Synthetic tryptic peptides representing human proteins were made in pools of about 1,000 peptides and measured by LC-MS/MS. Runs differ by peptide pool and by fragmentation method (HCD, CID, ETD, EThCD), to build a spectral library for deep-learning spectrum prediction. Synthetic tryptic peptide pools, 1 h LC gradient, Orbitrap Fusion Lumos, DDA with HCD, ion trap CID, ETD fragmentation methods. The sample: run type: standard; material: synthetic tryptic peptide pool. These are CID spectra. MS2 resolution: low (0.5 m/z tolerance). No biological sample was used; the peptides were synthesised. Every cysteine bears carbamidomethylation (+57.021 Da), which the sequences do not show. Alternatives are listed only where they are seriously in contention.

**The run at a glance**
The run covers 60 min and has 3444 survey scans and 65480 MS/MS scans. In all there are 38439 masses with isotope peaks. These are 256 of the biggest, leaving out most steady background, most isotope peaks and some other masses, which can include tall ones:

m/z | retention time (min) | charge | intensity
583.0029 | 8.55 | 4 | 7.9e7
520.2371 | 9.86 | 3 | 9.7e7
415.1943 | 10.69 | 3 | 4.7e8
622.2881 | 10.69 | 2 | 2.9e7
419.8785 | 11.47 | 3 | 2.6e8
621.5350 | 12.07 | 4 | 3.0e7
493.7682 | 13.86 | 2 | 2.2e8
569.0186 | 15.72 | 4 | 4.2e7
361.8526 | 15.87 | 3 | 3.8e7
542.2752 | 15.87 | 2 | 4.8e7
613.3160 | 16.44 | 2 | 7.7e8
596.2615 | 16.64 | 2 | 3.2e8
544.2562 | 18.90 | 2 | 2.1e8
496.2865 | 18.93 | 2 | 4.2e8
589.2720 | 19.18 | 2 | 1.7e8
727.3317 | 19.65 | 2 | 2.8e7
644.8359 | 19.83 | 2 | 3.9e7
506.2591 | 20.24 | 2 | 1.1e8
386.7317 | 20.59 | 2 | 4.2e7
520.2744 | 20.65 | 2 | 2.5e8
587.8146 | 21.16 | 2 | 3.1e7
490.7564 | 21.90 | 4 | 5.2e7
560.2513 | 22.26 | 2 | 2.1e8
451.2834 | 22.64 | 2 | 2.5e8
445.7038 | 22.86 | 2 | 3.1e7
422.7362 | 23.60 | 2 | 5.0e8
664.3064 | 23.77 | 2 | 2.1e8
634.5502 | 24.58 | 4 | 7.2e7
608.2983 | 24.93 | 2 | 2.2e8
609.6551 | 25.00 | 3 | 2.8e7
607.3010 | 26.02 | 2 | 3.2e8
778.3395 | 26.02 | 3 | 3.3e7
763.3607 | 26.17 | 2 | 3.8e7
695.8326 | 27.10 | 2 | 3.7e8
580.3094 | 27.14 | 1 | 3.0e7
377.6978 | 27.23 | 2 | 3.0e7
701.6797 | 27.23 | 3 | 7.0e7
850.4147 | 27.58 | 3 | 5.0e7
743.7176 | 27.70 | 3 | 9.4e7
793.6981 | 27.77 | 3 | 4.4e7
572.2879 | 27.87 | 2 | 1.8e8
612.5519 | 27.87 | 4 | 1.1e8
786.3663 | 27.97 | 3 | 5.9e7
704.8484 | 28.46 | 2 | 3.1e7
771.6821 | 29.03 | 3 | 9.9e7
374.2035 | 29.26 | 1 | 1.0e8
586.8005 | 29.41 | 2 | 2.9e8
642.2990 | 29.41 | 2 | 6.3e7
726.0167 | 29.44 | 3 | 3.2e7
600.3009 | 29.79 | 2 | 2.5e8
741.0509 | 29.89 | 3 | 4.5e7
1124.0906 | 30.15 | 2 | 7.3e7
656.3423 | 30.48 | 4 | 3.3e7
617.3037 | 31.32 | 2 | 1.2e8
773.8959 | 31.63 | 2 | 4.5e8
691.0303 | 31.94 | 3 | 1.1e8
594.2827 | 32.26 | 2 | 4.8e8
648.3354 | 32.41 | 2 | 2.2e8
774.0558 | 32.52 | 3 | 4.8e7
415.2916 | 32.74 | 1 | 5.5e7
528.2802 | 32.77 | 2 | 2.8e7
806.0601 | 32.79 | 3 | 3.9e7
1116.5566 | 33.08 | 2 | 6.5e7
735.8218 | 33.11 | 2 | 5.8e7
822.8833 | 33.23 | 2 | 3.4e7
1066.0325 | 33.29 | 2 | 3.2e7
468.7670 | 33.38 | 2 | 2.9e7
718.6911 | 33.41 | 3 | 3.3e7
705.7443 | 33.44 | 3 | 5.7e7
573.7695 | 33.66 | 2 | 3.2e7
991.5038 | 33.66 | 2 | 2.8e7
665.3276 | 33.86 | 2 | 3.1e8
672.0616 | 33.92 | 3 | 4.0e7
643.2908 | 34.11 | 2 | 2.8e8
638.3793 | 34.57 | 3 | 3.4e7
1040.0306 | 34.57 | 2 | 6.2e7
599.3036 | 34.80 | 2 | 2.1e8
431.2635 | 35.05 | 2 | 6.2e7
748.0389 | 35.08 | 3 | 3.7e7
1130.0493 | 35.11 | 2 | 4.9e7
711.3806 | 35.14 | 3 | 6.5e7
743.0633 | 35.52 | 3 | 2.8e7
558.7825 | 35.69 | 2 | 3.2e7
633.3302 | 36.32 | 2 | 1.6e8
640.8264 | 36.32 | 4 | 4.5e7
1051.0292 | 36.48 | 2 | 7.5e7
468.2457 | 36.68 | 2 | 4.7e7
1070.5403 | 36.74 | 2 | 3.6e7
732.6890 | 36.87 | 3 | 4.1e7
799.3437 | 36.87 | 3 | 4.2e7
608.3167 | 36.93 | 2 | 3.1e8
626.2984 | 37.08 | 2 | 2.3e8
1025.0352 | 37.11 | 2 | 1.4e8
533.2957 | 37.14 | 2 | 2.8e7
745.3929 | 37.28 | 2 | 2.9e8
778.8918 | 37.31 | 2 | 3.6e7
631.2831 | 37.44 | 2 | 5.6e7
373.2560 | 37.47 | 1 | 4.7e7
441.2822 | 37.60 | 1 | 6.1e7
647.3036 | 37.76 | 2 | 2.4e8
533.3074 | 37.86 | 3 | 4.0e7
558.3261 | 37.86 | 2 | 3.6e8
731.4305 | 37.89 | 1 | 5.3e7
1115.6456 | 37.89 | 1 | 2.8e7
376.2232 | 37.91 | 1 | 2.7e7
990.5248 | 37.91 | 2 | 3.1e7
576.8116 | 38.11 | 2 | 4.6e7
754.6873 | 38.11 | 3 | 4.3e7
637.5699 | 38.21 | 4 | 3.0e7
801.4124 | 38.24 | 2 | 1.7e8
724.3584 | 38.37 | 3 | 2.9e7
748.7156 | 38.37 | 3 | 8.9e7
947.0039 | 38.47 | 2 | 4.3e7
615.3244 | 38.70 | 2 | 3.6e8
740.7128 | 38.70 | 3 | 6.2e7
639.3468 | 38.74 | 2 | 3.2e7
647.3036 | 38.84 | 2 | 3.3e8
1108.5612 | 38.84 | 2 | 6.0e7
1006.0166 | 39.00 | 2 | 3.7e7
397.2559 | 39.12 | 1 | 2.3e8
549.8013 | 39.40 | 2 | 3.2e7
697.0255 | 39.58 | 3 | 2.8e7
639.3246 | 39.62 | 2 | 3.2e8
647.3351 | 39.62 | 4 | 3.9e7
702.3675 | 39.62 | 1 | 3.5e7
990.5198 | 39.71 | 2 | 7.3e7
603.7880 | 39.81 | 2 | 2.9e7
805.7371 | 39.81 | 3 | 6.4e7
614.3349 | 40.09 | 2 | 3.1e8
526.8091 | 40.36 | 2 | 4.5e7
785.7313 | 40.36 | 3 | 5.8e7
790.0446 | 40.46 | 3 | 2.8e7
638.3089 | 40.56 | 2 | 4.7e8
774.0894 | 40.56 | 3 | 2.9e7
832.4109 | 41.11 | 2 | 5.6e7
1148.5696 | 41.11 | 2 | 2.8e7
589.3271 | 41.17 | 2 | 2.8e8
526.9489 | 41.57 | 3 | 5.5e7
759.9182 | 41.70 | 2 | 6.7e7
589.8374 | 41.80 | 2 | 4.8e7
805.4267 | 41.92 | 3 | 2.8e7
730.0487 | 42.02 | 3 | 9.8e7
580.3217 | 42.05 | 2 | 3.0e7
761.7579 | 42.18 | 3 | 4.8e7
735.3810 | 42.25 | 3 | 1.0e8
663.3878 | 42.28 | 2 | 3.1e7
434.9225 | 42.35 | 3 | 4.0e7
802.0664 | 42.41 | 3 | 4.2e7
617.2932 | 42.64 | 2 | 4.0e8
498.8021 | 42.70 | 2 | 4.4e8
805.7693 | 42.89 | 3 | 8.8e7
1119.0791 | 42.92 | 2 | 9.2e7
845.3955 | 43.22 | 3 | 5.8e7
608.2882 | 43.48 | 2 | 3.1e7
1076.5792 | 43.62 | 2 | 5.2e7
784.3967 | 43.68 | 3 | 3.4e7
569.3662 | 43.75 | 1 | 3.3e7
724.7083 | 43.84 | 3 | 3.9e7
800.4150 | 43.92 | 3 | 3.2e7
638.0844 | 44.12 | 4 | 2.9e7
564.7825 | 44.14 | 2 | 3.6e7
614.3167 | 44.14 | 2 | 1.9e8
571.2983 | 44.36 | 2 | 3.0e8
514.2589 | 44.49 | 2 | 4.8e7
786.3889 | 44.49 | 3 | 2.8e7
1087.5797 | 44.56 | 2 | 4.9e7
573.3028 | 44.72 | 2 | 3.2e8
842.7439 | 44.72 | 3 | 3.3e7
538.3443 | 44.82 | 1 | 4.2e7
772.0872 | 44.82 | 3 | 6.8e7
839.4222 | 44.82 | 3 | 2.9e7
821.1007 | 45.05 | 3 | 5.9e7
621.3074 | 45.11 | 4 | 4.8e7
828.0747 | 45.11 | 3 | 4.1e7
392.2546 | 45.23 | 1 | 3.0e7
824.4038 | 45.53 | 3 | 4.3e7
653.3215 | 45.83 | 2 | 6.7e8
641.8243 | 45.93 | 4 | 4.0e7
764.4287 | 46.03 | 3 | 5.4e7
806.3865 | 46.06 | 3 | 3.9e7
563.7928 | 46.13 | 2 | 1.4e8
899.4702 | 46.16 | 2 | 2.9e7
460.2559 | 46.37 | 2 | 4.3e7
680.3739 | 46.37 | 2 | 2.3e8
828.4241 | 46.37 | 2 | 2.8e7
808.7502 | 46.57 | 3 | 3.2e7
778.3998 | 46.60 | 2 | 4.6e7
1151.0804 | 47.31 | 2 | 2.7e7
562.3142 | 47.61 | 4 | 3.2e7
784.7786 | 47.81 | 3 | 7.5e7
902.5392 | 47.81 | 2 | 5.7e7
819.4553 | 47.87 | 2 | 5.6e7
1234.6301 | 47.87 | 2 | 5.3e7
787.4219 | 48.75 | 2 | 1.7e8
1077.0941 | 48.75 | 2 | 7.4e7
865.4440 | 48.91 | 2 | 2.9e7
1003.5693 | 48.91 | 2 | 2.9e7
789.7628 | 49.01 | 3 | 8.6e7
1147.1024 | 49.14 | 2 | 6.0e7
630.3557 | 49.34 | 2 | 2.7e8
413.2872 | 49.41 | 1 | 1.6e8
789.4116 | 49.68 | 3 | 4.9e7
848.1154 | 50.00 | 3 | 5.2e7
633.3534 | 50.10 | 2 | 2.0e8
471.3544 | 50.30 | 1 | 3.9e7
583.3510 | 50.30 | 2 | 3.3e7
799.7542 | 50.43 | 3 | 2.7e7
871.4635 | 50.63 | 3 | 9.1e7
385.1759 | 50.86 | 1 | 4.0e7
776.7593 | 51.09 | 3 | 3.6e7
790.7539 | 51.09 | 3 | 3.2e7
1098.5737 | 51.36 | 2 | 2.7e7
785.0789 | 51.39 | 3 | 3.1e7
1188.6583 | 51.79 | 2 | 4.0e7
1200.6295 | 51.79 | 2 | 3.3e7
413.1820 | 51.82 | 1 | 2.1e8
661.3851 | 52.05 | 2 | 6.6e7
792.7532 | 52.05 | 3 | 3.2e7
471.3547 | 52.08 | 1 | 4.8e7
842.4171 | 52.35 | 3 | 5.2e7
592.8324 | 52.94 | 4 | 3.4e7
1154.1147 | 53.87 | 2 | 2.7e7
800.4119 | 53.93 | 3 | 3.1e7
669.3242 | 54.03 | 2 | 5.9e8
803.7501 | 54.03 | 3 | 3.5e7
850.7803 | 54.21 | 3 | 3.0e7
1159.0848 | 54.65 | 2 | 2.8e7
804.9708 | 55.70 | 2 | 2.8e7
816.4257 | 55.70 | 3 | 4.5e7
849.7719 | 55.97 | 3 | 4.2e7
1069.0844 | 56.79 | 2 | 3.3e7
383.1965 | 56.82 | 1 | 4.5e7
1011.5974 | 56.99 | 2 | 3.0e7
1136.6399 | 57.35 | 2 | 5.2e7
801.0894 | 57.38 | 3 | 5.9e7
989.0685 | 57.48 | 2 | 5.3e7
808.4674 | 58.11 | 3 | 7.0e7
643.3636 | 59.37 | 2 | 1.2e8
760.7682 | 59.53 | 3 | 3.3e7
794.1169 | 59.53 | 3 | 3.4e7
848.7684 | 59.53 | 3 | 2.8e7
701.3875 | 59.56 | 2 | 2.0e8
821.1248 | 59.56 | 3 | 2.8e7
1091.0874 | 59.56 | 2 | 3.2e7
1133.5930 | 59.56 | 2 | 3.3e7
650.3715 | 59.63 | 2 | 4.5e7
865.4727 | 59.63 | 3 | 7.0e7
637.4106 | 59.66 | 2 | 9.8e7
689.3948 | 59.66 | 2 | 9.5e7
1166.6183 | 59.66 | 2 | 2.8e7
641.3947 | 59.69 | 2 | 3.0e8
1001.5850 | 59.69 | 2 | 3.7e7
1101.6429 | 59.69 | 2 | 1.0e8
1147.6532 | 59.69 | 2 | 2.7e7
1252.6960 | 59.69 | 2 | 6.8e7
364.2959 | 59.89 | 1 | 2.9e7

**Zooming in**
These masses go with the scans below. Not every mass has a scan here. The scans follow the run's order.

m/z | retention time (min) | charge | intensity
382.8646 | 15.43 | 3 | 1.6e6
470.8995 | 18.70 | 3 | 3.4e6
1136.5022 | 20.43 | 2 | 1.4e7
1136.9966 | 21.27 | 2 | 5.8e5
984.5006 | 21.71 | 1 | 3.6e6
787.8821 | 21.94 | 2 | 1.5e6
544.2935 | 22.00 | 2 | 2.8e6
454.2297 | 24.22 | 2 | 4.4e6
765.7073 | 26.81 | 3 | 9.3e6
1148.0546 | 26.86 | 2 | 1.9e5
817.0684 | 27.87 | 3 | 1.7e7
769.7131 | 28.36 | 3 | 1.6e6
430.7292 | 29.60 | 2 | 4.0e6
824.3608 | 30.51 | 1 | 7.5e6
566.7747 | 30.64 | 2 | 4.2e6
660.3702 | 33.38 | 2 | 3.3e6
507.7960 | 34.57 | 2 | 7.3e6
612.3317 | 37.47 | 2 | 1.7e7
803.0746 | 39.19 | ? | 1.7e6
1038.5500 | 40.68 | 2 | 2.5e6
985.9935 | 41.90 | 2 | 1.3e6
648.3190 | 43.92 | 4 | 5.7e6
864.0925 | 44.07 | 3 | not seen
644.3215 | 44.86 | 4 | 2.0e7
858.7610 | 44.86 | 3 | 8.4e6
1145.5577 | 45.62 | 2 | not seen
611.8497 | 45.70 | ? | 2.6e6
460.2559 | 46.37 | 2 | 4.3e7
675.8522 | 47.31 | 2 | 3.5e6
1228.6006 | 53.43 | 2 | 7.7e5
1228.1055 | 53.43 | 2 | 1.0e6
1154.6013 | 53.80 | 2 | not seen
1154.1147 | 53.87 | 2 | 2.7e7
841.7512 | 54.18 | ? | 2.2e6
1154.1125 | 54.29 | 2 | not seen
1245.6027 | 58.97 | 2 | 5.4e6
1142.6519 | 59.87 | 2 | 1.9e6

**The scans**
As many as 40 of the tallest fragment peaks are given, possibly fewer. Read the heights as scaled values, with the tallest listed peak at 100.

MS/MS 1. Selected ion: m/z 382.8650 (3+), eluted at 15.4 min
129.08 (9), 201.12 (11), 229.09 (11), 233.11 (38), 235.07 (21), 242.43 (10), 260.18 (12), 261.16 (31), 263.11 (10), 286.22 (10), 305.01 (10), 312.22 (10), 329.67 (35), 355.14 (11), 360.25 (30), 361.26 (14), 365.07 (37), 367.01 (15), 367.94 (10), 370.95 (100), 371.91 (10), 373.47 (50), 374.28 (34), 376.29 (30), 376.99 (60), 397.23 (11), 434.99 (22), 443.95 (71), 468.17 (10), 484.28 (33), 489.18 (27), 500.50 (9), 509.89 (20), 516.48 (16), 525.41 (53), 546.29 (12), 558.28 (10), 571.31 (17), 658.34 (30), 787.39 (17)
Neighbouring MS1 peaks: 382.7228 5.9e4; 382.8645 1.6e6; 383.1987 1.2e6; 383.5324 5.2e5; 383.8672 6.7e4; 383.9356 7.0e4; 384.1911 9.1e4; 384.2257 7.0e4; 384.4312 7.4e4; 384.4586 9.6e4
Call: PYVESSSHLK (confidence 0.99)
Explained peaks: 129.08 (y1-H2O), 233.11 (a2), 260.18 (y2), 261.16 (b2), 286.22 (y5++), 329.67 (y6++), 360.25 (b3), 376.99 (prec-H2O+++), 397.23 (y3), 443.95 (y8++), 484.28 (y4), 489.18 (b4), 525.41 (y9++), 558.28 (b5-H2O), 571.31 (y5), 658.34 (y6), 787.39 (y7)

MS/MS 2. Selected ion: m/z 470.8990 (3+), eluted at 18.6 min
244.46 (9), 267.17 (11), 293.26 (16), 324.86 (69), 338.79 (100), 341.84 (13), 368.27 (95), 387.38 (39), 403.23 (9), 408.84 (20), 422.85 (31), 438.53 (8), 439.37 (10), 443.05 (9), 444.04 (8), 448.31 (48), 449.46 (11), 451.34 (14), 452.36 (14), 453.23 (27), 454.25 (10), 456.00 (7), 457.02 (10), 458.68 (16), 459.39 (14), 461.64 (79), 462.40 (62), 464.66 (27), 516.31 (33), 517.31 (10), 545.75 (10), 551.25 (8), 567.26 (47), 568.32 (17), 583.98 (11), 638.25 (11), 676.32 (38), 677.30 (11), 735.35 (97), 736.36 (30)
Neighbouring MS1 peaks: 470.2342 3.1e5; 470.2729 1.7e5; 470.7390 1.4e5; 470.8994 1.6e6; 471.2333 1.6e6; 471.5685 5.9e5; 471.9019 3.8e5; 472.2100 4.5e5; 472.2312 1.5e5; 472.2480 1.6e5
Call: PPHALCPAYQEK (confidence 0.99)
Explained peaks: 338.79 (b6++), 368.27 (y6++), 387.38 (b7++), 403.23 (b4), 422.85 (b8++), 439.37 (y7-H2O++), 448.31 (y7++), 516.31 (b5), 517.31 (b5 isotope), 567.26 (y4), 638.25 (y5), 676.32 (b6), 677.30 (b6 isotope), 735.35 (y6), 736.36 (y6 isotope)

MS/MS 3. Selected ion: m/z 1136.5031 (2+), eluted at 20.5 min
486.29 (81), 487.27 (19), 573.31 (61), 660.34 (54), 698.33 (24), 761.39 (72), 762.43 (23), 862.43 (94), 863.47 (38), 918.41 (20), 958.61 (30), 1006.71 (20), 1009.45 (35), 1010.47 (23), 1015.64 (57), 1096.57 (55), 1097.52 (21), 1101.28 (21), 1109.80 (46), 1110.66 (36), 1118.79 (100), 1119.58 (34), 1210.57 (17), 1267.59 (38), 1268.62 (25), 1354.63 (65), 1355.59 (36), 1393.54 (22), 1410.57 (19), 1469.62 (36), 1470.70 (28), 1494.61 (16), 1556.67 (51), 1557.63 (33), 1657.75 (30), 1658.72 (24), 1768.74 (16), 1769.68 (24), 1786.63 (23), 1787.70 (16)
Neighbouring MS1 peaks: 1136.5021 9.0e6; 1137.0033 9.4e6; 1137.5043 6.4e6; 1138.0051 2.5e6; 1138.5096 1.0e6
Call: ELNSGNTSDSGNSFTTSSPQNK (confidence 0.99)
Explained peaks: 486.29 (y4), 487.27 (y4 isotope), 573.31 (y5), 660.34 (y6), 698.33 (b7-H2O), 761.39 (y7), 762.43 (y7 isotope), 862.43 (y8), 863.47 (y8 isotope), 918.41 (b9), 958.61 (y19++), 1009.45 (y9), 1010.47 (y9 isotope), 1015.64 (y20++), 1096.57 (y10), 1097.52 (y10 isotope), 1210.57 (y11), 1267.59 (y12), 1268.62 (y12 isotope), 1354.63 (y13), 1355.59 (y13 isotope), 1393.54 (b14-NH3), 1410.57 (b14), 1469.62 (y14), 1470.70 (y14 isotope), 1494.61 (b15-NH3), 1556.67 (y15), 1557.63 (y15 isotope), 1657.75 (y16), 1658.72 (y16 isotope), 1768.74 (b18-H2O), 1769.68 (b18-NH3), 1786.63 (b18), 1787.70 (b18 isotope)

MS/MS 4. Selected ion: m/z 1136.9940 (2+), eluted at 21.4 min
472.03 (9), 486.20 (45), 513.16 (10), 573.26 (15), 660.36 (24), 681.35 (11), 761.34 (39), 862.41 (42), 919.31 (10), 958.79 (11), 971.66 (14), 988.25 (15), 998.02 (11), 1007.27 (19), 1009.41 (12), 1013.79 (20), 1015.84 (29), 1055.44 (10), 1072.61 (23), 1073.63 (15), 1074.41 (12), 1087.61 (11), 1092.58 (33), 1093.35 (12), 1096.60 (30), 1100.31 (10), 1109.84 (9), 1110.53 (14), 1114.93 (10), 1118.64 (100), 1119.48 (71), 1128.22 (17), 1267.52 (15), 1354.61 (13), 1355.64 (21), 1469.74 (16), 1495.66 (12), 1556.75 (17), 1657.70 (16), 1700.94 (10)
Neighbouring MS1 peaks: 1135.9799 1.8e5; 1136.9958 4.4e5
Against scan 3, the neutral mass is about 0.98 Da heavier. Recurring here: scan 3's y10, y12, y13, y14, y15, y16, y19++ and y20++.
Call: ELNSGN[Deamidated]TSDSGNSFTTSSPQNK (confidence 0.65); alternatively ELN[Deamidated]SGNTSDSGNSFTTSSPQNK (confidence 0.30)
Localization is not certain.
Explained peaks (top candidate): 486.20 (y4), 573.26 (y5), 660.36 (y6), 761.34 (y7), 862.41 (y8), 919.31 (b9), 958.79 (y19++), 988.25 (b10-H2O), 1009.41 (y9), 1015.84 (y20++), 1072.61 (y21++), 1096.60 (y10), 1128.22 (prec-H2O++), 1267.52 (y12), 1354.61 (y13), 1469.74 (y14), 1556.75 (y15), 1657.70 (y16)

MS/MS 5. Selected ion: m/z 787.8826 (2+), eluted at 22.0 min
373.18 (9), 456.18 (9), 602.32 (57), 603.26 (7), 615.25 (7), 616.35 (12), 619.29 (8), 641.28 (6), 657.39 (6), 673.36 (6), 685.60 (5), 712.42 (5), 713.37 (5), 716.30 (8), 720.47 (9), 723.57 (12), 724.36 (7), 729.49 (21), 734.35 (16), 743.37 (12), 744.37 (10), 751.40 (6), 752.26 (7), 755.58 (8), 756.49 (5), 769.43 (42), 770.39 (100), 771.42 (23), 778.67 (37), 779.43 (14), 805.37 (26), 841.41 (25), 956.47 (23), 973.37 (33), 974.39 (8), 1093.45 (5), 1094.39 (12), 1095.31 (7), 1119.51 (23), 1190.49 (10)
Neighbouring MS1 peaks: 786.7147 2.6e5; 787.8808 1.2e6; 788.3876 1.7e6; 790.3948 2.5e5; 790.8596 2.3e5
Call: GAQQAYDAPAPSRGSV (confidence 0.99)
Explained peaks: 456.18 (b5), 602.32 (y6), 603.26 (y6 isotope), 619.29 (b6), 657.39 (b13++), 673.36 (y7), 716.30 (b7-H2O), 729.49 (b15++), 734.35 (b7), 752.26 (y8-H2O), 770.39 (y8), 771.42 (y8 isotope), 778.67 (prec-H2O++), 805.37 (b8), 841.41 (y9), 956.47 (y10), 973.37 (b10), 974.39 (b10 isotope), 1119.51 (y11), 1190.49 (y12)

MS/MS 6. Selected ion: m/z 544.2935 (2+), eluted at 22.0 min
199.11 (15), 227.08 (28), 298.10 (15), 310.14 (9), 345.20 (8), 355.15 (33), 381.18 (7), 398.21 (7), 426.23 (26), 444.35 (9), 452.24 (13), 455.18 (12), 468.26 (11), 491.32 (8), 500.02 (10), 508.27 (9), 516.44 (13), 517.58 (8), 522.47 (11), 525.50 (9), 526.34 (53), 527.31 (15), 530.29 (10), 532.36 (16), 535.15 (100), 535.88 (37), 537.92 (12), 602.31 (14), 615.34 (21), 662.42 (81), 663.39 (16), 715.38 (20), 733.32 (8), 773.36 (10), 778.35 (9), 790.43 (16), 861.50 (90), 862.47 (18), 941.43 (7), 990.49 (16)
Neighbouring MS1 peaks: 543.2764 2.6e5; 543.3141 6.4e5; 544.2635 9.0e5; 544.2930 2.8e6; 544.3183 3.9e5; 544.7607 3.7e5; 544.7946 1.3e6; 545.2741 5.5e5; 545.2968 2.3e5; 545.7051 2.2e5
Call: PEAQPIAAYK (confidence 0.99)
Explained peaks: 199.11 (a2), 227.08 (b2), 298.10 (b3), 310.14 (y2), 381.18 (y3), 398.21 (a4), 426.23 (b4), 452.24 (y4), 535.15 (prec-H2O++), 662.42 (y6), 663.39 (y6 isotope), 773.36 (y7-NH3), 778.35 (b8), 790.43 (y7), 861.50 (y8), 862.47 (y8 isotope), 941.43 (b9), 990.49 (y9)

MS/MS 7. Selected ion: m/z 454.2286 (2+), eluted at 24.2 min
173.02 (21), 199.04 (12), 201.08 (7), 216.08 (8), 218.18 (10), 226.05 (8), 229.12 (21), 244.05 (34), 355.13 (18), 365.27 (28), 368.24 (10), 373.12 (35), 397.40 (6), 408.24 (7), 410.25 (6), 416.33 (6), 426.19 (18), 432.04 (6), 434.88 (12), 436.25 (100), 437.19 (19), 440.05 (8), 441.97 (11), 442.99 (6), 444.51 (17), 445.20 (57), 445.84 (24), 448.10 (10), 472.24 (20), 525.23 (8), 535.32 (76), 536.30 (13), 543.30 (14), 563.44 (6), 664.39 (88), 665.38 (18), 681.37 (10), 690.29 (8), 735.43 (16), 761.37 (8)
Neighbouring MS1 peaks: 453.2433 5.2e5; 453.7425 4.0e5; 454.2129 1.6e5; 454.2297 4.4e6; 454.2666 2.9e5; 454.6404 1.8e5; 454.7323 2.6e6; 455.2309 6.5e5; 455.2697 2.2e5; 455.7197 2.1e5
Call: DGAEVAFAK (confidence 0.99)
Explained peaks: 173.02 (b2), 201.08 (y2-NH3), 216.08 (a3), 218.18 (y2), 226.05 (b3-H2O), 244.05 (b3), 355.13 (b4-H2O), 365.27 (y3), 368.24 (y7++), 373.12 (b4), 436.25 (y4), 437.19 (y4 isotope), 445.20 (prec-H2O++), 472.24 (b5), 525.23 (b6-H2O), 535.32 (y5), 536.30 (y5 isotope), 543.30 (b6), 664.39 (y6), 665.38 (y6 isotope), 690.29 (b7), 735.43 (y7), 761.37 (b8)

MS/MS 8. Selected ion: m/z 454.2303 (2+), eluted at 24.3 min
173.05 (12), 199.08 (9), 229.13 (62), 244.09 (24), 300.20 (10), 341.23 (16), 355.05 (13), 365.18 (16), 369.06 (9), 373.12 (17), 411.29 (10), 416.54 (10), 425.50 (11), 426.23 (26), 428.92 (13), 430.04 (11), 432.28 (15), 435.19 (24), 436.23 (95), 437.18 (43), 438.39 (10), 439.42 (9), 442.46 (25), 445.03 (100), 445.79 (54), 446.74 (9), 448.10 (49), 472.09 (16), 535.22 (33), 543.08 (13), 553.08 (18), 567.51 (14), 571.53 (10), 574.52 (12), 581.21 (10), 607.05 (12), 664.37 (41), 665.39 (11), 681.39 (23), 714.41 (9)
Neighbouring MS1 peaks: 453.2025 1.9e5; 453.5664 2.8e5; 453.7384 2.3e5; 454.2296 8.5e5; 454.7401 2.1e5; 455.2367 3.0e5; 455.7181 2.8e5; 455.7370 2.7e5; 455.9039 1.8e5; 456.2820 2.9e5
The same precursor as scan 7 and at about the same time. The peaks in common include that scan's b2, b3, b4, b5, y3, y4, y5 and y6.
Call: DGAEVAFAK (confidence 0.99)
Explained peaks: 173.05 (b2), 244.09 (b3), 355.05 (b4-H2O), 365.18 (y3), 373.12 (b4), 436.23 (y4), 445.03 (prec-H2O++), 472.09 (b5), 535.22 (y5), 664.37 (y6), 665.39 (y6 isotope)

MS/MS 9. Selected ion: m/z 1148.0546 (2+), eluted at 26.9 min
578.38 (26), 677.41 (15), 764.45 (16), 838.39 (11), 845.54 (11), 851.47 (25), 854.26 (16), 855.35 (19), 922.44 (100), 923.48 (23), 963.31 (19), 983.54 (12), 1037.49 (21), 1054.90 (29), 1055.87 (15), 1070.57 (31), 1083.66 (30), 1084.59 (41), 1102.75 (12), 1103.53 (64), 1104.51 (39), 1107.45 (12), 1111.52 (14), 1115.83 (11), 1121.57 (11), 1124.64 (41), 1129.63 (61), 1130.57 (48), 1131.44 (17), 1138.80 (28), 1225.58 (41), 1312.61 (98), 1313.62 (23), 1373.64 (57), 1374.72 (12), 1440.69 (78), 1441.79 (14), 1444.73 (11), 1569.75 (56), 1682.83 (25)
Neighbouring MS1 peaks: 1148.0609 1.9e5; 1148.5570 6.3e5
Call: GEIANQLEKSTSDASSVSTSQR (confidence 0.99)
Explained peaks: 578.38 (y5), 677.41 (y6), 764.45 (y7), 838.39 (b8-NH3), 851.47 (y8), 855.35 (b8), 922.44 (y9), 923.48 (y9 isotope), 963.31 (y18++), 983.54 (b9), 1037.49 (y10), 1054.90 (y20++), 1070.57 (b10), 1107.45 (y11-NH3), 1124.64 (y11), 1225.58 (y12), 1312.61 (y13), 1313.62 (y13 isotope), 1373.64 (b13), 1374.72 (b13 isotope), 1440.69 (y14), 1441.79 (y14 isotope), 1444.73 (b14), 1569.75 (y15), 1682.83 (y16)

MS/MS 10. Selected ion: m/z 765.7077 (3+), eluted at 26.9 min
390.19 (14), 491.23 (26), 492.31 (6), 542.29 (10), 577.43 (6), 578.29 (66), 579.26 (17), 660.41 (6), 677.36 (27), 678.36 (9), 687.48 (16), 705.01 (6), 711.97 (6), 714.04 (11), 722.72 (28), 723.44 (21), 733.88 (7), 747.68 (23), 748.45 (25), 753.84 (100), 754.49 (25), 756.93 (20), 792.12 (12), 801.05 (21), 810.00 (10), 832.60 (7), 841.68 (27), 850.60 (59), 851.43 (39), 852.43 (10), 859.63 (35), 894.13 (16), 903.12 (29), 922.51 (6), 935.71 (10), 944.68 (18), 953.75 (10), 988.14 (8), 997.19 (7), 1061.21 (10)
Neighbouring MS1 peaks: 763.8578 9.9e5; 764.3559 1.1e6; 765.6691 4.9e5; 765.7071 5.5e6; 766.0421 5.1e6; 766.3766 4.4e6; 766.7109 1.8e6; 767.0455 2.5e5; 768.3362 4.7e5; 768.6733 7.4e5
Same neutral mass as scan 9, at another charge and at about the same time. Recurring here: scan 9's y5, y6, y8 and y9.
Call: GEIANQLEKSTSDASSVSTSQR (confidence 0.90)
Explained peaks: 390.19 (y3), 491.23 (y4), 577.43 (b11-H2O++), 578.29 (y5), 579.26 (y5 isotope), 677.36 (y6), 678.36 (y6 isotope), 687.48 (b13++), 711.97 (y14-H2O++), 714.04 (b14-H2O++), 722.72 (b14++), 801.05 (b16-H2O++), 810.00 (b16++), 850.60 (b17-H2O++), 851.43 (y8), 852.43 (y8 isotope), 859.63 (b17++), 894.13 (b18-H2O++), 903.12 (b18++), 922.51 (y9), 944.68 (b19-H2O++), 953.75 (b19++), 988.14 (b20-H2O++), 997.19 (b20++), 1061.21 (b21++)

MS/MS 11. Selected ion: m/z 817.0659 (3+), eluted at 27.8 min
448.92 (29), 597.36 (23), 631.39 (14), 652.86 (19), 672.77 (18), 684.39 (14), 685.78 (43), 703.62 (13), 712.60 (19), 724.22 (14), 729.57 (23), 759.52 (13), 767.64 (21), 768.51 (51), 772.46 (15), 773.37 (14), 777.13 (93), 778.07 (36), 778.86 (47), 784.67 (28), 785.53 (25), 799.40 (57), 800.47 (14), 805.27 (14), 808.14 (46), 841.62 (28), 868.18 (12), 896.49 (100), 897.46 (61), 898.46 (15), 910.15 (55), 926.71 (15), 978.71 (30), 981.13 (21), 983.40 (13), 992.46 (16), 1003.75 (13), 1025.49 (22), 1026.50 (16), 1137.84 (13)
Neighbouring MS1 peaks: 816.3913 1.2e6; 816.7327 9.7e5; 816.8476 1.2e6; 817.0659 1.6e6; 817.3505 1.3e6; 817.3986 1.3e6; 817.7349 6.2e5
Call: SSPSGPSNPSNPSVEEKLEHLEK (confidence 0.55)
Explained peaks: 448.92 (y7++), 841.62 (b17++), 896.49 (y7), 897.46 (y7 isotope), 1025.49 (y8), 1026.50 (y8 isotope)

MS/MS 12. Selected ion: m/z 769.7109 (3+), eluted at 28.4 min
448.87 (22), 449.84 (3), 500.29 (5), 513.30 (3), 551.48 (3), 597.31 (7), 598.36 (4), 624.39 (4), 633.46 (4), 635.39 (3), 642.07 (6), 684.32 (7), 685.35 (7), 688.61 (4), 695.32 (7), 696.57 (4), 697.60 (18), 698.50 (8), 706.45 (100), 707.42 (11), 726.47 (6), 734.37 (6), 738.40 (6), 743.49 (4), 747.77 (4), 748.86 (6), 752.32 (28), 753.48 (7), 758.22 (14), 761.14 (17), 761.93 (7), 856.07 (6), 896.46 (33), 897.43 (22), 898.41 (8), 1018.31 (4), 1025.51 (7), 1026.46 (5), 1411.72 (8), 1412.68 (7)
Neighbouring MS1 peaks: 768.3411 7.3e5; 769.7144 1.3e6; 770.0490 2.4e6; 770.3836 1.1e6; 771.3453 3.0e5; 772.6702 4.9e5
Call: TVFQQGTQQTYEPDSPPEVR (confidence 0.90)
Explained peaks: 448.87 (y8++), 500.29 (y4), 513.30 (y9++), 597.31 (y5), 598.36 (y5 isotope), 684.32 (y6), 697.60 (b12-H2O++), 706.45 (b12++), 734.37 (a7), 856.07 (b15++), 896.46 (y8), 897.43 (y8 isotope), 1025.51 (y9), 1026.46 (y9 isotope), 1411.72 (b12), 1412.68 (b12 isotope)

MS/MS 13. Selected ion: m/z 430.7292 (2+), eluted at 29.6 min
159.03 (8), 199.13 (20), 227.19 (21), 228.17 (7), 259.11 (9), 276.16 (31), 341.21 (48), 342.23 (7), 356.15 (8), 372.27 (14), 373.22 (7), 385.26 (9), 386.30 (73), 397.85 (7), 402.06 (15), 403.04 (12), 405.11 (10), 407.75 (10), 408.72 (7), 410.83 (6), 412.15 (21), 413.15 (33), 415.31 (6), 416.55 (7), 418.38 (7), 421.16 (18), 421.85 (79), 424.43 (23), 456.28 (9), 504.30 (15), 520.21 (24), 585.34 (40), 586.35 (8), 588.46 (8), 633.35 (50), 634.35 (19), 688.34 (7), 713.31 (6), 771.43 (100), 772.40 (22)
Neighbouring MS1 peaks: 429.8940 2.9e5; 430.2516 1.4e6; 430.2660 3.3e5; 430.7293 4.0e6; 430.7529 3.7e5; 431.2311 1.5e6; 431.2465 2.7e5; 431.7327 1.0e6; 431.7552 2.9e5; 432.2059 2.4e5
Call: KVIDEWA (confidence 0.99)
Explained peaks: 159.03 (W immonium), 228.17 (b2), 259.11 (y2-NH3), 276.16 (y2), 341.21 (b3), 386.30 (b6++), 405.11 (y3), 421.85 (prec-H2O++), 456.28 (b4), 520.21 (y4), 585.34 (b5), 586.35 (b5 isotope), 633.35 (y5), 634.35 (y5 isotope), 771.43 (b6), 772.40 (b6 isotope)

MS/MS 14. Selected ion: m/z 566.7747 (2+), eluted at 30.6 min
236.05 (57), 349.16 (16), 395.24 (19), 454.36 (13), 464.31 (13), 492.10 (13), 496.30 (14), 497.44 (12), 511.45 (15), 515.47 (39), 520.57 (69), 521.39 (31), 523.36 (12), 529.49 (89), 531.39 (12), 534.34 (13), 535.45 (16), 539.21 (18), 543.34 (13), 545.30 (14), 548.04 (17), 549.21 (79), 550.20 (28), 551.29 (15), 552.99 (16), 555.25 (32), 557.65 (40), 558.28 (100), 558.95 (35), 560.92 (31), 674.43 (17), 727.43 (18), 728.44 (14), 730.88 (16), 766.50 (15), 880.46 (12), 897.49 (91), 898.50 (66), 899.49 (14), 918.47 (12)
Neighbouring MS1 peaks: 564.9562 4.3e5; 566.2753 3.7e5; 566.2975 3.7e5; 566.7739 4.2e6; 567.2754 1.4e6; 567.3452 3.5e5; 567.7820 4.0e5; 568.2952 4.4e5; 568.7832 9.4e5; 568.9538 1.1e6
Call: LDLRDNGLCG (confidence 0.99)
Explained peaks: 236.05 (y2), 349.16 (y3), 529.49 (b9++), 557.65 (prec-H2O++), 727.43 (b6), 880.46 (b8-NH3), 897.49 (b8), 898.50 (b8 isotope)

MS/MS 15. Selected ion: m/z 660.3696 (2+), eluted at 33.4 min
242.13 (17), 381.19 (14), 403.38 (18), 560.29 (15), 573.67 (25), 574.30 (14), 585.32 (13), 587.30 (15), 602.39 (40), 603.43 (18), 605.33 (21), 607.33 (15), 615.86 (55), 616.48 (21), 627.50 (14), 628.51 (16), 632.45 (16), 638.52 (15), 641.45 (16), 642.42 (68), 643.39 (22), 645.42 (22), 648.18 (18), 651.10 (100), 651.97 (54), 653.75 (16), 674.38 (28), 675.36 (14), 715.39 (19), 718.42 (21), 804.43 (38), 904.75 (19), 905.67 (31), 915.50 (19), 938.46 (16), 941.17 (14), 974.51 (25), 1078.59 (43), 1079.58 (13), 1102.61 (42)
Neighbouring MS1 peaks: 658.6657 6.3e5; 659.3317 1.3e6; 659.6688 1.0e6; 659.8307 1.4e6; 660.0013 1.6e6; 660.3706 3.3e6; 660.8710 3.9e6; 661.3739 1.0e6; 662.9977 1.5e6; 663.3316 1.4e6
Call: IQYSLLGQAKQA (confidence 0.99)
Explained peaks: 242.13 (b2), 585.32 (y6-NH3), 587.30 (b5-H2O), 602.39 (y6), 603.43 (y6 isotope), 605.33 (b5), 615.86 (b11++), 651.10 (prec-H2O++), 715.39 (y7), 718.42 (b6), 915.50 (y9), 974.51 (b9), 1078.59 (y10), 1079.58 (y10 isotope), 1102.61 (b10)

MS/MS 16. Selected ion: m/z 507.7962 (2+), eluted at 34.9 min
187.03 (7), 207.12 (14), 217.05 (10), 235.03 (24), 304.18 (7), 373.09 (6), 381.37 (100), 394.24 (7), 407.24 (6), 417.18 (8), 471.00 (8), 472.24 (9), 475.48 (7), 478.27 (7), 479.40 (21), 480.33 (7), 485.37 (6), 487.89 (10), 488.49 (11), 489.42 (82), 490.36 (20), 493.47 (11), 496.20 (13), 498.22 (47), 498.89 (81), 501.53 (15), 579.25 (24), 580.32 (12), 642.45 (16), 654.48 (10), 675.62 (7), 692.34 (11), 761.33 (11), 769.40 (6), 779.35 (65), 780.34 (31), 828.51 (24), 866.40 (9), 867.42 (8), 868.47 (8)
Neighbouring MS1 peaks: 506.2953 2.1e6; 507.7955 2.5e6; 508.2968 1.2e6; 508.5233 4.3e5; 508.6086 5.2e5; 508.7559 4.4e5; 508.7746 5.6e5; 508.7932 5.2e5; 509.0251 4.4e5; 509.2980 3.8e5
Call: GEGEGLLIVK (confidence 0.99)
Explained peaks: 187.03 (b2), 373.09 (b4), 472.24 (y4), 479.40 (y9++), 498.89 (prec-H2O++), 642.45 (y6), 769.40 (b8), 828.51 (y8), 868.47 (b9)

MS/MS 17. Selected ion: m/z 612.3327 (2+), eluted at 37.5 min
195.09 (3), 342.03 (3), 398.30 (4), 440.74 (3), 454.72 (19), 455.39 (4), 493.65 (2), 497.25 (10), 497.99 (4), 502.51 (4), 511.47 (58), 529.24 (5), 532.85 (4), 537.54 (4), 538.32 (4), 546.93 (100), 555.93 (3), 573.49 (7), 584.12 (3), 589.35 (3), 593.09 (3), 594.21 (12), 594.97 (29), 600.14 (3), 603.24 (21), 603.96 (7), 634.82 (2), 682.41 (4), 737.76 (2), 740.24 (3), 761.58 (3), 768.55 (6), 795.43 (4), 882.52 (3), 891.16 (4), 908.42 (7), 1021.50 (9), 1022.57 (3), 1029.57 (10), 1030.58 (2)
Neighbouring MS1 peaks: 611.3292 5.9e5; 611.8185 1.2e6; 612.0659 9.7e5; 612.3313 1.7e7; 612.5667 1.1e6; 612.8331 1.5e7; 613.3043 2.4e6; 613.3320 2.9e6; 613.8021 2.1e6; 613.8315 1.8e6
Call: GHFNTTHLLAL (confidence 0.99)
Explained peaks: 195.09 (b2), 342.03 (b3), 454.72 (b8++), 511.47 (b9++), 529.24 (a5), 546.93 (b10++), 603.24 (prec-H2O++), 768.55 (y7), 795.43 (b7), 882.52 (y8), 908.42 (b8), 1021.50 (b9), 1022.57 (b9 isotope), 1029.57 (y9), 1030.58 (y9 isotope)

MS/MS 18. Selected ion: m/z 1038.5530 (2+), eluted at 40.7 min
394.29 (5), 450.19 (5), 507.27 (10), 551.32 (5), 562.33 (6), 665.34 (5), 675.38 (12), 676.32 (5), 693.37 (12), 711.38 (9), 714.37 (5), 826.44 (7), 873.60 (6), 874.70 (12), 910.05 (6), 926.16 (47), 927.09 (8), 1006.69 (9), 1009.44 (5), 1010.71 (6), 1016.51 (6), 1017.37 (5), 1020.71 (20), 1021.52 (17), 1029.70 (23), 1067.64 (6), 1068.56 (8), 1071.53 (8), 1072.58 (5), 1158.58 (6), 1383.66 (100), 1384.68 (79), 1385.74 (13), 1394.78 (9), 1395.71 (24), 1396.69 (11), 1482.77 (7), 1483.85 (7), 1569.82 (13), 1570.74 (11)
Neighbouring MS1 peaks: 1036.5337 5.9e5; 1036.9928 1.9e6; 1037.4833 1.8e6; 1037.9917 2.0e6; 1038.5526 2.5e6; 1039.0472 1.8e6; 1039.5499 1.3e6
Call: PQPAISVPQSPFLGQQEPR (confidence 0.90)
Explained peaks: 394.29 (b4), 507.27 (b5), 665.34 (a7), 675.38 (b7-H2O), 693.37 (b7), 714.37 (y6), 926.16 (y17++), 1029.70 (prec-H2O++), 1071.53 (y9), 1072.58 (y9 isotope), 1158.58 (y10), 1383.66 (y12), 1384.68 (y12 isotope), 1482.77 (y13), 1483.85 (y13 isotope), 1569.82 (y14), 1570.74 (y14 isotope)

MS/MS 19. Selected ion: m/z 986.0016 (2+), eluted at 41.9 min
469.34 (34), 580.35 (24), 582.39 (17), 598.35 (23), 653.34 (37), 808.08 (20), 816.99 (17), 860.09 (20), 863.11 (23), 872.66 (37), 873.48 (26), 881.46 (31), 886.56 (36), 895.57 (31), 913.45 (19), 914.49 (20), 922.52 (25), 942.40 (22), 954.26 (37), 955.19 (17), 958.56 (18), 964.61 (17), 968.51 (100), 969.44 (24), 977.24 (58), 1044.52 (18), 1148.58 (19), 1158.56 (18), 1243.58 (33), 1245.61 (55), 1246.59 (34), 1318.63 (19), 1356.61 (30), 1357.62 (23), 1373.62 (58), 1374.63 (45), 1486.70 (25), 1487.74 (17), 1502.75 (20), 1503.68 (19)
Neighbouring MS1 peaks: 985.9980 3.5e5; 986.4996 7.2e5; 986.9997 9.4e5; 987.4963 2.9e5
Call: EVQQIQSNYDIAIAELH (confidence 0.90)
Explained peaks: 469.34 (y4), 580.35 (b5-H2O), 582.39 (y5), 598.35 (b5), 653.34 (y6), 808.08 (y14++), 863.11 (y15-H2O++), 881.46 (y8), 977.24 (prec-H2O++), 1044.52 (y9), 1158.56 (y10), 1245.61 (y11), 1246.59 (y11 isotope), 1318.63 (b11), 1356.61 (y12-NH3), 1357.62 (y12-NH3 isotope), 1373.62 (y12), 1374.63 (y12 isotope), 1486.70 (y13), 1487.74 (y13 isotope), 1502.75 (b13), 1503.68 (b13 isotope)

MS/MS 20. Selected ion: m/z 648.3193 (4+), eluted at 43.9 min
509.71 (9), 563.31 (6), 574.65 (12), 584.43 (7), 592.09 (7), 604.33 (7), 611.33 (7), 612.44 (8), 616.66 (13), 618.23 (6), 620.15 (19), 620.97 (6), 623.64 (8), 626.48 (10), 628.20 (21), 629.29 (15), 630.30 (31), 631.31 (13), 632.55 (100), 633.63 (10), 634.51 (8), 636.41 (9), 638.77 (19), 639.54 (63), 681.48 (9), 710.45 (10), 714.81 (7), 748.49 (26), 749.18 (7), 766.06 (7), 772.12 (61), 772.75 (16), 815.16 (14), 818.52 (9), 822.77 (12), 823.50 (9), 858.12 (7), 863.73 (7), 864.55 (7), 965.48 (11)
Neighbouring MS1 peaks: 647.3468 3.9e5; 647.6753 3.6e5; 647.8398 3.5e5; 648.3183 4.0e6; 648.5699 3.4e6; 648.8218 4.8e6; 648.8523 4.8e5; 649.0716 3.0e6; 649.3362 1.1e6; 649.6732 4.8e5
Call: M[Oxidation]EANSGRLASELNHVQEVLEGYK (confidence 0.99)
Explained peaks: 509.71 (b14+++), 638.77 (b12++), 681.48 (y18+++), 714.81 (y12++), 748.49 (y20+++), 772.12 (y21+++), 822.77 (y14++), 965.48 (y8)

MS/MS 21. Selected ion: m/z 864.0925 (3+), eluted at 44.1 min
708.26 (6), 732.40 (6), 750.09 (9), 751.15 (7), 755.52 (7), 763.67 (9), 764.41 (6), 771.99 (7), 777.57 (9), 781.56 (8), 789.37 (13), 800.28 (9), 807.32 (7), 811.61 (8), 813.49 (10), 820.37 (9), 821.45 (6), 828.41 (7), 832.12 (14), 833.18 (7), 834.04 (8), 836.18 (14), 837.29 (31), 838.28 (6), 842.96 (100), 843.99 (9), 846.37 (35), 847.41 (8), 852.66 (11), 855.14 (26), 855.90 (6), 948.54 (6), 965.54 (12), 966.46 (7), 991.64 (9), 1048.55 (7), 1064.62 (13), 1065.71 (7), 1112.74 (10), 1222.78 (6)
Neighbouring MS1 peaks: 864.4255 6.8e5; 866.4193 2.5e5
Call: M[Oxidation]EANSGRLASELNHVQEVLEGYK (confidence 0.90)
Explained peaks: 813.49 (b15++), 820.37 (y7-NH3), 837.29 (y7), 838.28 (y7 isotope), 948.54 (y8-NH3), 965.54 (y8), 966.46 (y8 isotope), 991.64 (b18++), 1064.62 (y9), 1065.71 (y9 isotope), 1112.74 (b20++)

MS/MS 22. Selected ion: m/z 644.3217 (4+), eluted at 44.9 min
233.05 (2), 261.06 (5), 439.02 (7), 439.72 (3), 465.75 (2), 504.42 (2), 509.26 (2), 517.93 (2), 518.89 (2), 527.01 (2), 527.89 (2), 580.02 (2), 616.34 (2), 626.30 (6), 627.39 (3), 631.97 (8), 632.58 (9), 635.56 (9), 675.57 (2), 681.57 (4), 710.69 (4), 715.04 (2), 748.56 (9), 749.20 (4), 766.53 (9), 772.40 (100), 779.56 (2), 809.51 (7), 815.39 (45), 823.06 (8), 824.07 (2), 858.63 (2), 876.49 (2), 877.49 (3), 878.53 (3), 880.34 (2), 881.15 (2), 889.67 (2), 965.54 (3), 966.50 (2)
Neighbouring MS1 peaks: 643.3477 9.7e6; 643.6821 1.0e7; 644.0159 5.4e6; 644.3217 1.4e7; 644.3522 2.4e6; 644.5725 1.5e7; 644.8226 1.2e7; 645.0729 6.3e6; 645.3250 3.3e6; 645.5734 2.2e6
Relative to scan 20, this peptide measures about 15.99 Da lighter. Recurring here: scan 20's y8, y14++, y18+++, y20+++ and y21+++.
Call: MEANSGRLASELNHVQEVLEGYK (confidence 0.99)
Explained peaks: 233.05 (a2), 261.06 (b2), 681.57 (y18+++), 748.56 (y20+++), 766.53 (y21-NH3+++ or y21-H2O+++), 772.40 (y21+++), 779.56 (y13++), 815.39 (y22+++), 823.06 (y14++), 965.54 (y8), 966.50 (y8 isotope)

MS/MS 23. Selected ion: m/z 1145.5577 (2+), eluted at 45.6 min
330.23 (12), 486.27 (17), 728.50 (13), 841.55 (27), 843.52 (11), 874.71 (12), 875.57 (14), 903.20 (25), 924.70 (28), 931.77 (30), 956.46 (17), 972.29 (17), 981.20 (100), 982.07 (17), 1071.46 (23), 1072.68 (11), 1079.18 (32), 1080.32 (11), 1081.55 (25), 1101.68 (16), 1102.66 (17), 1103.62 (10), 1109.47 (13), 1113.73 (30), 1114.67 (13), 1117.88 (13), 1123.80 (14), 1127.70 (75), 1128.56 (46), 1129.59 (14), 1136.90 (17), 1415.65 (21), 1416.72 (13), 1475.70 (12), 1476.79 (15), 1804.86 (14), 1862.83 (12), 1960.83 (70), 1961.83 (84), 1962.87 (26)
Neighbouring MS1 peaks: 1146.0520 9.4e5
Call: ISGLDPHQQYYIAM[Oxidation]DIVPVD (confidence 0.90)
Explained peaks: 330.23 (y3), 486.27 (b5), 875.57 (y8), 903.20 (y15++), 931.77 (b16++), 981.20 (b17++), 1079.18 (b19++), 1415.65 (b12), 1416.72 (b12 isotope), 1804.86 (y15), 1960.83 (b17), 1961.83 (b17 isotope)

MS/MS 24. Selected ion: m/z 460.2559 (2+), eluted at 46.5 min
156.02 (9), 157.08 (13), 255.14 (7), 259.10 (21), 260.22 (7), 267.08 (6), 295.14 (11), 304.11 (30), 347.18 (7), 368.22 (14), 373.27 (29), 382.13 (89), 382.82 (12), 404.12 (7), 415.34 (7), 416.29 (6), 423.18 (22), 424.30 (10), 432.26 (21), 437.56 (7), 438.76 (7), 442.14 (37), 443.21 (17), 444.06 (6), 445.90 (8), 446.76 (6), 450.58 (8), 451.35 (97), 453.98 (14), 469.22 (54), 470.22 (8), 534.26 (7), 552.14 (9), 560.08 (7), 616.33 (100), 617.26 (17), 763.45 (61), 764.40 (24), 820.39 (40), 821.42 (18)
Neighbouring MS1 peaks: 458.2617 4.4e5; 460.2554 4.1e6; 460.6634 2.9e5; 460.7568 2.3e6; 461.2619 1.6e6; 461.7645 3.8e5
Call: VGFFTLVH (confidence 0.99)
Explained peaks: 156.02 (y1), 157.08 (b2), 255.14 (y2), 304.11 (b3), 368.22 (y3), 373.27 (y6-H2O++), 382.13 (y6++), 423.18 (a4), 451.35 (prec-H2O++), 469.22 (y4), 470.22 (y4 isotope), 534.26 (b5-H2O), 552.14 (b5), 616.33 (y5), 617.26 (y5 isotope), 763.45 (y6), 820.39 (y7), 821.42 (y7 isotope)

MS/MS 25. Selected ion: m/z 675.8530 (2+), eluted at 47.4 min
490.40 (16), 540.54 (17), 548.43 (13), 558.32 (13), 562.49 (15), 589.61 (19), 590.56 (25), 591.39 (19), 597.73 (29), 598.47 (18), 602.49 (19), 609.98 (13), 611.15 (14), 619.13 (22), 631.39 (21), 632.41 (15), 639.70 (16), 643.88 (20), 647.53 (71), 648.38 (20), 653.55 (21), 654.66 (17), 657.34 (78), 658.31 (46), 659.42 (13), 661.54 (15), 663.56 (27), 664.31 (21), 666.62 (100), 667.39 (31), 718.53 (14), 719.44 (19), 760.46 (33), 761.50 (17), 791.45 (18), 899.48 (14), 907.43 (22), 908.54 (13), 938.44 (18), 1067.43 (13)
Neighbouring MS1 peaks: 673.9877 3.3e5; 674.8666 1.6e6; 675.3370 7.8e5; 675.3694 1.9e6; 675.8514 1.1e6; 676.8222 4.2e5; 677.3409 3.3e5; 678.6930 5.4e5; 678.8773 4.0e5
Call: VAIEFSLEEWK (confidence 0.99)
Explained peaks: 647.53 (b6), 648.38 (b6 isotope), 666.62 (prec-H2O++), 760.46 (b7), 761.50 (b7 isotope), 791.45 (y6), 938.44 (y7), 1067.43 (y8)

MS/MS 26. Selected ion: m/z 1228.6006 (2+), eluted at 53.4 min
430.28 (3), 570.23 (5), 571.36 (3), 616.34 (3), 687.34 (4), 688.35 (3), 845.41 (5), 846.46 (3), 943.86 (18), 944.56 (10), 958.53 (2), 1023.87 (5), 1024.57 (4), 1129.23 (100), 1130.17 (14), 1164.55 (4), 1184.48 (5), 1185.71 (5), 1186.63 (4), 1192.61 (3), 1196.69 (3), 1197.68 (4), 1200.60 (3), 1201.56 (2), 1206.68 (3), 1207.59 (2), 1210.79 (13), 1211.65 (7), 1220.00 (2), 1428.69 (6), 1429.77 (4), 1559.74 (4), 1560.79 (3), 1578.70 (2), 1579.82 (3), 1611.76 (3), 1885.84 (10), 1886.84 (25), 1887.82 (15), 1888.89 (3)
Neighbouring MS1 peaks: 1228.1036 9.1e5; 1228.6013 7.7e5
Call: AQPLCPPLSESWMLSAAWGPTR selected as M+1 (confidence 0.90)
Explained peaks: 430.28 (y4), 570.23 (b5), 616.34 (y5), 687.34 (y6), 688.35 (y6 isotope), 845.41 (y8), 943.86 (y17++), 958.53 (y9), 1192.61 (y21++), 1578.70 (y14), 1885.84 (y17)

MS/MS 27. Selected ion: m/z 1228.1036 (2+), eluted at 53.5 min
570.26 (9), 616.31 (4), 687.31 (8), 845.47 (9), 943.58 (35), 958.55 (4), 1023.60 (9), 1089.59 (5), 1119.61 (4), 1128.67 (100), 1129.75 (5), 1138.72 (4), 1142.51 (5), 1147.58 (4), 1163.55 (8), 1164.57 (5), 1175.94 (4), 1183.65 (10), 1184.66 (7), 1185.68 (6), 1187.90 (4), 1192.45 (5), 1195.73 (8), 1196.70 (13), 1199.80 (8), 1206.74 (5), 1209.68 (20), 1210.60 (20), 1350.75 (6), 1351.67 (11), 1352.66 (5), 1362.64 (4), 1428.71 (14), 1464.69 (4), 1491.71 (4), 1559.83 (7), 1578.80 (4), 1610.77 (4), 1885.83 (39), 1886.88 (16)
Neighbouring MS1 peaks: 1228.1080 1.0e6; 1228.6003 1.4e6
Call: AQPLCPPLSESWMLSAAWGPTR (confidence 0.99)
Explained peaks: 570.26 (b5), 616.31 (y5), 687.31 (y6), 845.47 (y8), 943.58 (y17++), 958.55 (y9), 1023.60 (y18++), 1089.59 (y10), 1119.61 (y20-H2O++), 1128.67 (y20++), 1163.55 (b11-NH3), 1164.57 (b11-NH3 isotope), 1183.65 (y21-H2O++), 1192.45 (y21++), 1362.64 (y12), 1491.71 (y13), 1578.80 (y14), 1610.77 (b14), 1885.83 (y17), 1886.88 (y17 isotope)

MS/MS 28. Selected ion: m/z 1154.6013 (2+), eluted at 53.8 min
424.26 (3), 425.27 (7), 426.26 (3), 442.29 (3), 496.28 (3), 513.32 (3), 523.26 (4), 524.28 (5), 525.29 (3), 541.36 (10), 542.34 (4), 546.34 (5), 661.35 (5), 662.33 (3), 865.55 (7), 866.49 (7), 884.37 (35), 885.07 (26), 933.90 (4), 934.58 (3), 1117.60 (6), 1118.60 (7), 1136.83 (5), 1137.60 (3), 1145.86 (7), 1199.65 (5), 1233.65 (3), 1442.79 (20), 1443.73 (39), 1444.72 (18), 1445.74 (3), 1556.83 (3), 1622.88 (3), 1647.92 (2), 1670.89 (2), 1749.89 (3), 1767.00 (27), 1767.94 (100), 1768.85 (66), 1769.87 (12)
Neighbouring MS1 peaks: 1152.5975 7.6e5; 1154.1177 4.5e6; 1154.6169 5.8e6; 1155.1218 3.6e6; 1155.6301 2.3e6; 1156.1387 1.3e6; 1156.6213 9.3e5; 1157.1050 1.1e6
Call: unidentified

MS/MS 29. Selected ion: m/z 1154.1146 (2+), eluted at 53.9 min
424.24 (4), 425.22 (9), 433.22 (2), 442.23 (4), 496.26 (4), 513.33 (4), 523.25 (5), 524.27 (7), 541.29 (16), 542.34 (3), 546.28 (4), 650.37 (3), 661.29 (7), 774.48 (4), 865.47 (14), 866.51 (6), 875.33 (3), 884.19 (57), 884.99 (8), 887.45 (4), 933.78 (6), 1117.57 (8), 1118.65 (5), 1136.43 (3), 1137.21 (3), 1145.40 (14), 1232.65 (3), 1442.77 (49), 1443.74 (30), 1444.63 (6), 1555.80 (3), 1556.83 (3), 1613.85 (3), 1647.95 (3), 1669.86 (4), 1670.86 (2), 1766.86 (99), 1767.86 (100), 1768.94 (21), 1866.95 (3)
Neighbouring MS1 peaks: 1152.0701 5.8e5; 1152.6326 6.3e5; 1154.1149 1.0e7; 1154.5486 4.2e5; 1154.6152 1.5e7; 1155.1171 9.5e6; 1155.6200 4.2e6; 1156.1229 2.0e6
Call: QLEAVPGGLPLDTELLDLSGNR (confidence 0.99)
Explained peaks: 424.24 (b4-H2O), 425.22 (b4-NH3), 433.22 (y4), 442.23 (b4), 513.33 (a5), 523.25 (b5-H2O), 524.27 (b5-NH3), 541.29 (b5), 542.34 (b5 isotope), 546.28 (y5), 661.29 (y6), 774.48 (y7), 865.47 (b9), 866.51 (b9 isotope), 884.19 (y17++), 887.45 (y8), 933.78 (y18++), 1117.57 (y10), 1118.65 (y10 isotope), 1145.40 (prec-H2O++), 1232.65 (y11), 1442.77 (y13), 1443.74 (y13 isotope), 1555.80 (y14), 1556.83 (y14 isotope), 1669.86 (y16), 1670.86 (y16 isotope), 1766.86 (y17), 1767.86 (y17 isotope)

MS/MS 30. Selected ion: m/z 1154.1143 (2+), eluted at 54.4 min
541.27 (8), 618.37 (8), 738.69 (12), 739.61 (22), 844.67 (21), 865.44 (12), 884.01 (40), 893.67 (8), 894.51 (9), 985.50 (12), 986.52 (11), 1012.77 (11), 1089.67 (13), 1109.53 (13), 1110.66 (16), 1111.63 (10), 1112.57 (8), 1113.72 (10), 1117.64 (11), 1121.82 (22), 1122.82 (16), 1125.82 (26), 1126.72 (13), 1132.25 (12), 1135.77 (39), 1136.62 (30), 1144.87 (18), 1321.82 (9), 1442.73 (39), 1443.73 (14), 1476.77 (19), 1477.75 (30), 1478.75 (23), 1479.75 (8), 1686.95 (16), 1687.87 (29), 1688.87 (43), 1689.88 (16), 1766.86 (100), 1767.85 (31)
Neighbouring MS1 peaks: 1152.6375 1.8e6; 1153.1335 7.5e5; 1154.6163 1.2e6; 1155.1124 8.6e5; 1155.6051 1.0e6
The same precursor as scan 29 and at about the same time. The peaks in common include that scan's b5, b9, y10, y13, y17 and y17++.
Call: QLEAVPGGLPLDTELLDLSGNR (confidence 0.60)
Explained peaks: 541.27 (b5), 865.44 (b9), 884.01 (y17++), 1117.64 (y10), 1144.87 (prec-H2O++), 1442.73 (y13), 1443.73 (y13 isotope), 1766.86 (y17), 1767.85 (y17 isotope)

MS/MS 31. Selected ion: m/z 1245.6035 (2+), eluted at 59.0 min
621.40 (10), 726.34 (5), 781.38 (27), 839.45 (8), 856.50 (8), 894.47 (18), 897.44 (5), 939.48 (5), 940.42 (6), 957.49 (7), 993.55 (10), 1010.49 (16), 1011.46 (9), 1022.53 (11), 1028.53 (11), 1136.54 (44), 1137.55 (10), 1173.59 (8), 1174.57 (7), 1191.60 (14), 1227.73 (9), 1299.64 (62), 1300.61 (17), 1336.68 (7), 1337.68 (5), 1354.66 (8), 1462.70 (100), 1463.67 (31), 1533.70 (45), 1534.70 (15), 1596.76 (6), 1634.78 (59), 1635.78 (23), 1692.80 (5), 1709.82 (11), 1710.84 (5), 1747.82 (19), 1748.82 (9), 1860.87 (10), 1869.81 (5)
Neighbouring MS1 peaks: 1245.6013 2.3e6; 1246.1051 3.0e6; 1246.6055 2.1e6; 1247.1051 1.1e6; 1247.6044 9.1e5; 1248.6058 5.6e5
Call: NESGLELLTAYYNQLCFLDAR (confidence 0.99)
Explained peaks: 621.40 (y5), 726.34 (b7-NH3), 781.38 (y6), 839.45 (b8-NH3), 856.50 (b8), 894.47 (y7), 939.48 (b9-H2O), 940.42 (b9-NH3), 957.49 (b9), 1010.49 (b10-H2O), 1022.53 (y8), 1028.53 (b10), 1136.54 (y9), 1137.55 (y9 isotope), 1173.59 (b11-H2O), 1191.60 (b11), 1299.64 (y10), 1300.61 (y10 isotope), 1336.68 (b12-H2O), 1354.66 (b12), 1462.70 (y11), 1463.67 (y11 isotope), 1533.70 (y12), 1534.70 (y12 isotope), 1596.76 (b14), 1634.78 (y13), 1635.78 (y13 isotope), 1692.80 (b15-NH3), 1709.82 (b15), 1710.84 (b15 isotope), 1747.82 (y14), 1748.82 (y14 isotope), 1860.87 (y15), 1869.81 (b16)

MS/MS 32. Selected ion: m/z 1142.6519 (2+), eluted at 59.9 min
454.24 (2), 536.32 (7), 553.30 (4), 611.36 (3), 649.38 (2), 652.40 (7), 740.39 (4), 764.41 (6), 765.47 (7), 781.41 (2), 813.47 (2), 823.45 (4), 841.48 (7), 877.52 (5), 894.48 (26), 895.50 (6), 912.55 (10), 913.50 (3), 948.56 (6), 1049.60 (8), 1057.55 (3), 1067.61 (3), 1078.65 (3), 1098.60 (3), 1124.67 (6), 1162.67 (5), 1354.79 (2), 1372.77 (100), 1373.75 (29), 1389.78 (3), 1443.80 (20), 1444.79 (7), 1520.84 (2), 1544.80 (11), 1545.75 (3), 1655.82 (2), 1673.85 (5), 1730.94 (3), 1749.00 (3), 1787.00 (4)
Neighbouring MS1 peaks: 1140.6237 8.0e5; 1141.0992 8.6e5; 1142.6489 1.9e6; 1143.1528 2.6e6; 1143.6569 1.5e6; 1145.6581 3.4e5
Call: DLAVVLETAPILTALDIFVDR (confidence 0.90)
Explained peaks: 536.32 (y4), 611.36 (b6), 649.38 (y5), 740.39 (b7), 764.41 (y6), 813.47 (a8), 823.45 (b8-H2O), 841.48 (b8), 877.52 (y7), 894.48 (b9-H2O), 912.55 (b9), 913.50 (b9 isotope), 948.56 (y8), 1049.60 (y9), 1162.67 (y10), 1354.79 (y12-H2O), 1372.77 (y12), 1373.75 (y12 isotope), 1389.78 (b14-H2O), 1443.80 (y13), 1444.79 (y13 isotope), 1520.84 (b15), 1544.80 (y14), 1545.75 (y14 isotope), 1655.82 (y15-H2O), 1673.85 (y15), 1730.94 (b17-H2O), 1749.00 (b17), 1787.00 (y16)

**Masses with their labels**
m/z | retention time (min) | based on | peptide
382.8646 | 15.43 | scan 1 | PYVESSSHLK
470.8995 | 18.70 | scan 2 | PPHALCPAYQEK
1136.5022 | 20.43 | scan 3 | ELNSGNTSDSGNSFTTSSPQNK
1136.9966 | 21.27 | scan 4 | ELNSGN[Deamidated]TSDSGNSFTTSSPQNK (site uncertain)
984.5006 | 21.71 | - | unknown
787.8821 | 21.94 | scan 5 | GAQQAYDAPAPSRGSV
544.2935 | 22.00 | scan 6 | PEAQPIAAYK
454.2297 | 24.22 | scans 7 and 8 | DGAEVAFAK
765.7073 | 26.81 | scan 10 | GEIANQLEKSTSDASSVSTSQR
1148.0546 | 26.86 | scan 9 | GEIANQLEKSTSDASSVSTSQR
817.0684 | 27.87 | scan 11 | SSPSGPSNPSNPSVEEKLEHLEK (uncertain)
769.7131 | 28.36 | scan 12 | TVFQQGTQQTYEPDSPPEVR
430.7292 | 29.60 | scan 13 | KVIDEWA
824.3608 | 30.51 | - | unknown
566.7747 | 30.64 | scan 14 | LDLRDNGLCG
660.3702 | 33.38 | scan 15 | IQYSLLGQAKQA
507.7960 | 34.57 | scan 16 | GEGEGLLIVK
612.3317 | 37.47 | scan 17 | GHFNTTHLLAL
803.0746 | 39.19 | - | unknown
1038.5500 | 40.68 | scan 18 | PQPAISVPQSPFLGQQEPR
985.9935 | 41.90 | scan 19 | EVQQIQSNYDIAIAELH
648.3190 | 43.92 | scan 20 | M[Oxidation]EANSGRLASELNHVQEVLEGYK
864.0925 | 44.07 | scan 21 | M[Oxidation]EANSGRLASELNHVQEVLEGYK
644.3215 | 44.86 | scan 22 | MEANSGRLASELNHVQEVLEGYK
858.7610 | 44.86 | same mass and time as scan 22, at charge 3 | MEANSGRLASELNHVQEVLEGYK
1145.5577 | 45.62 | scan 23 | ISGLDPHQQYYIAM[Oxidation]DIVPVD
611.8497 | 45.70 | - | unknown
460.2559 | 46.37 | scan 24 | VGFFTLVH
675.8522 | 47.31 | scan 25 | VAIEFSLEEWK
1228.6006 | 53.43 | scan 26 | AQPLCPPLSESWMLSAAWGPTR selected as M+1
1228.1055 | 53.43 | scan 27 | AQPLCPPLSESWMLSAAWGPTR
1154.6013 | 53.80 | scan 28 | unknown
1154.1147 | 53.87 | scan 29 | QLEAVPGGLPLDTELLDLSGNR
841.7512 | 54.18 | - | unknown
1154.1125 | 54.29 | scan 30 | QLEAVPGGLPLDTELLDLSGNR (uncertain)
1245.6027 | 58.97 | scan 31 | NESGLELLTAYYNQLCFLDAR
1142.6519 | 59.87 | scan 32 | DLAVVLETAPILTALDIFVDR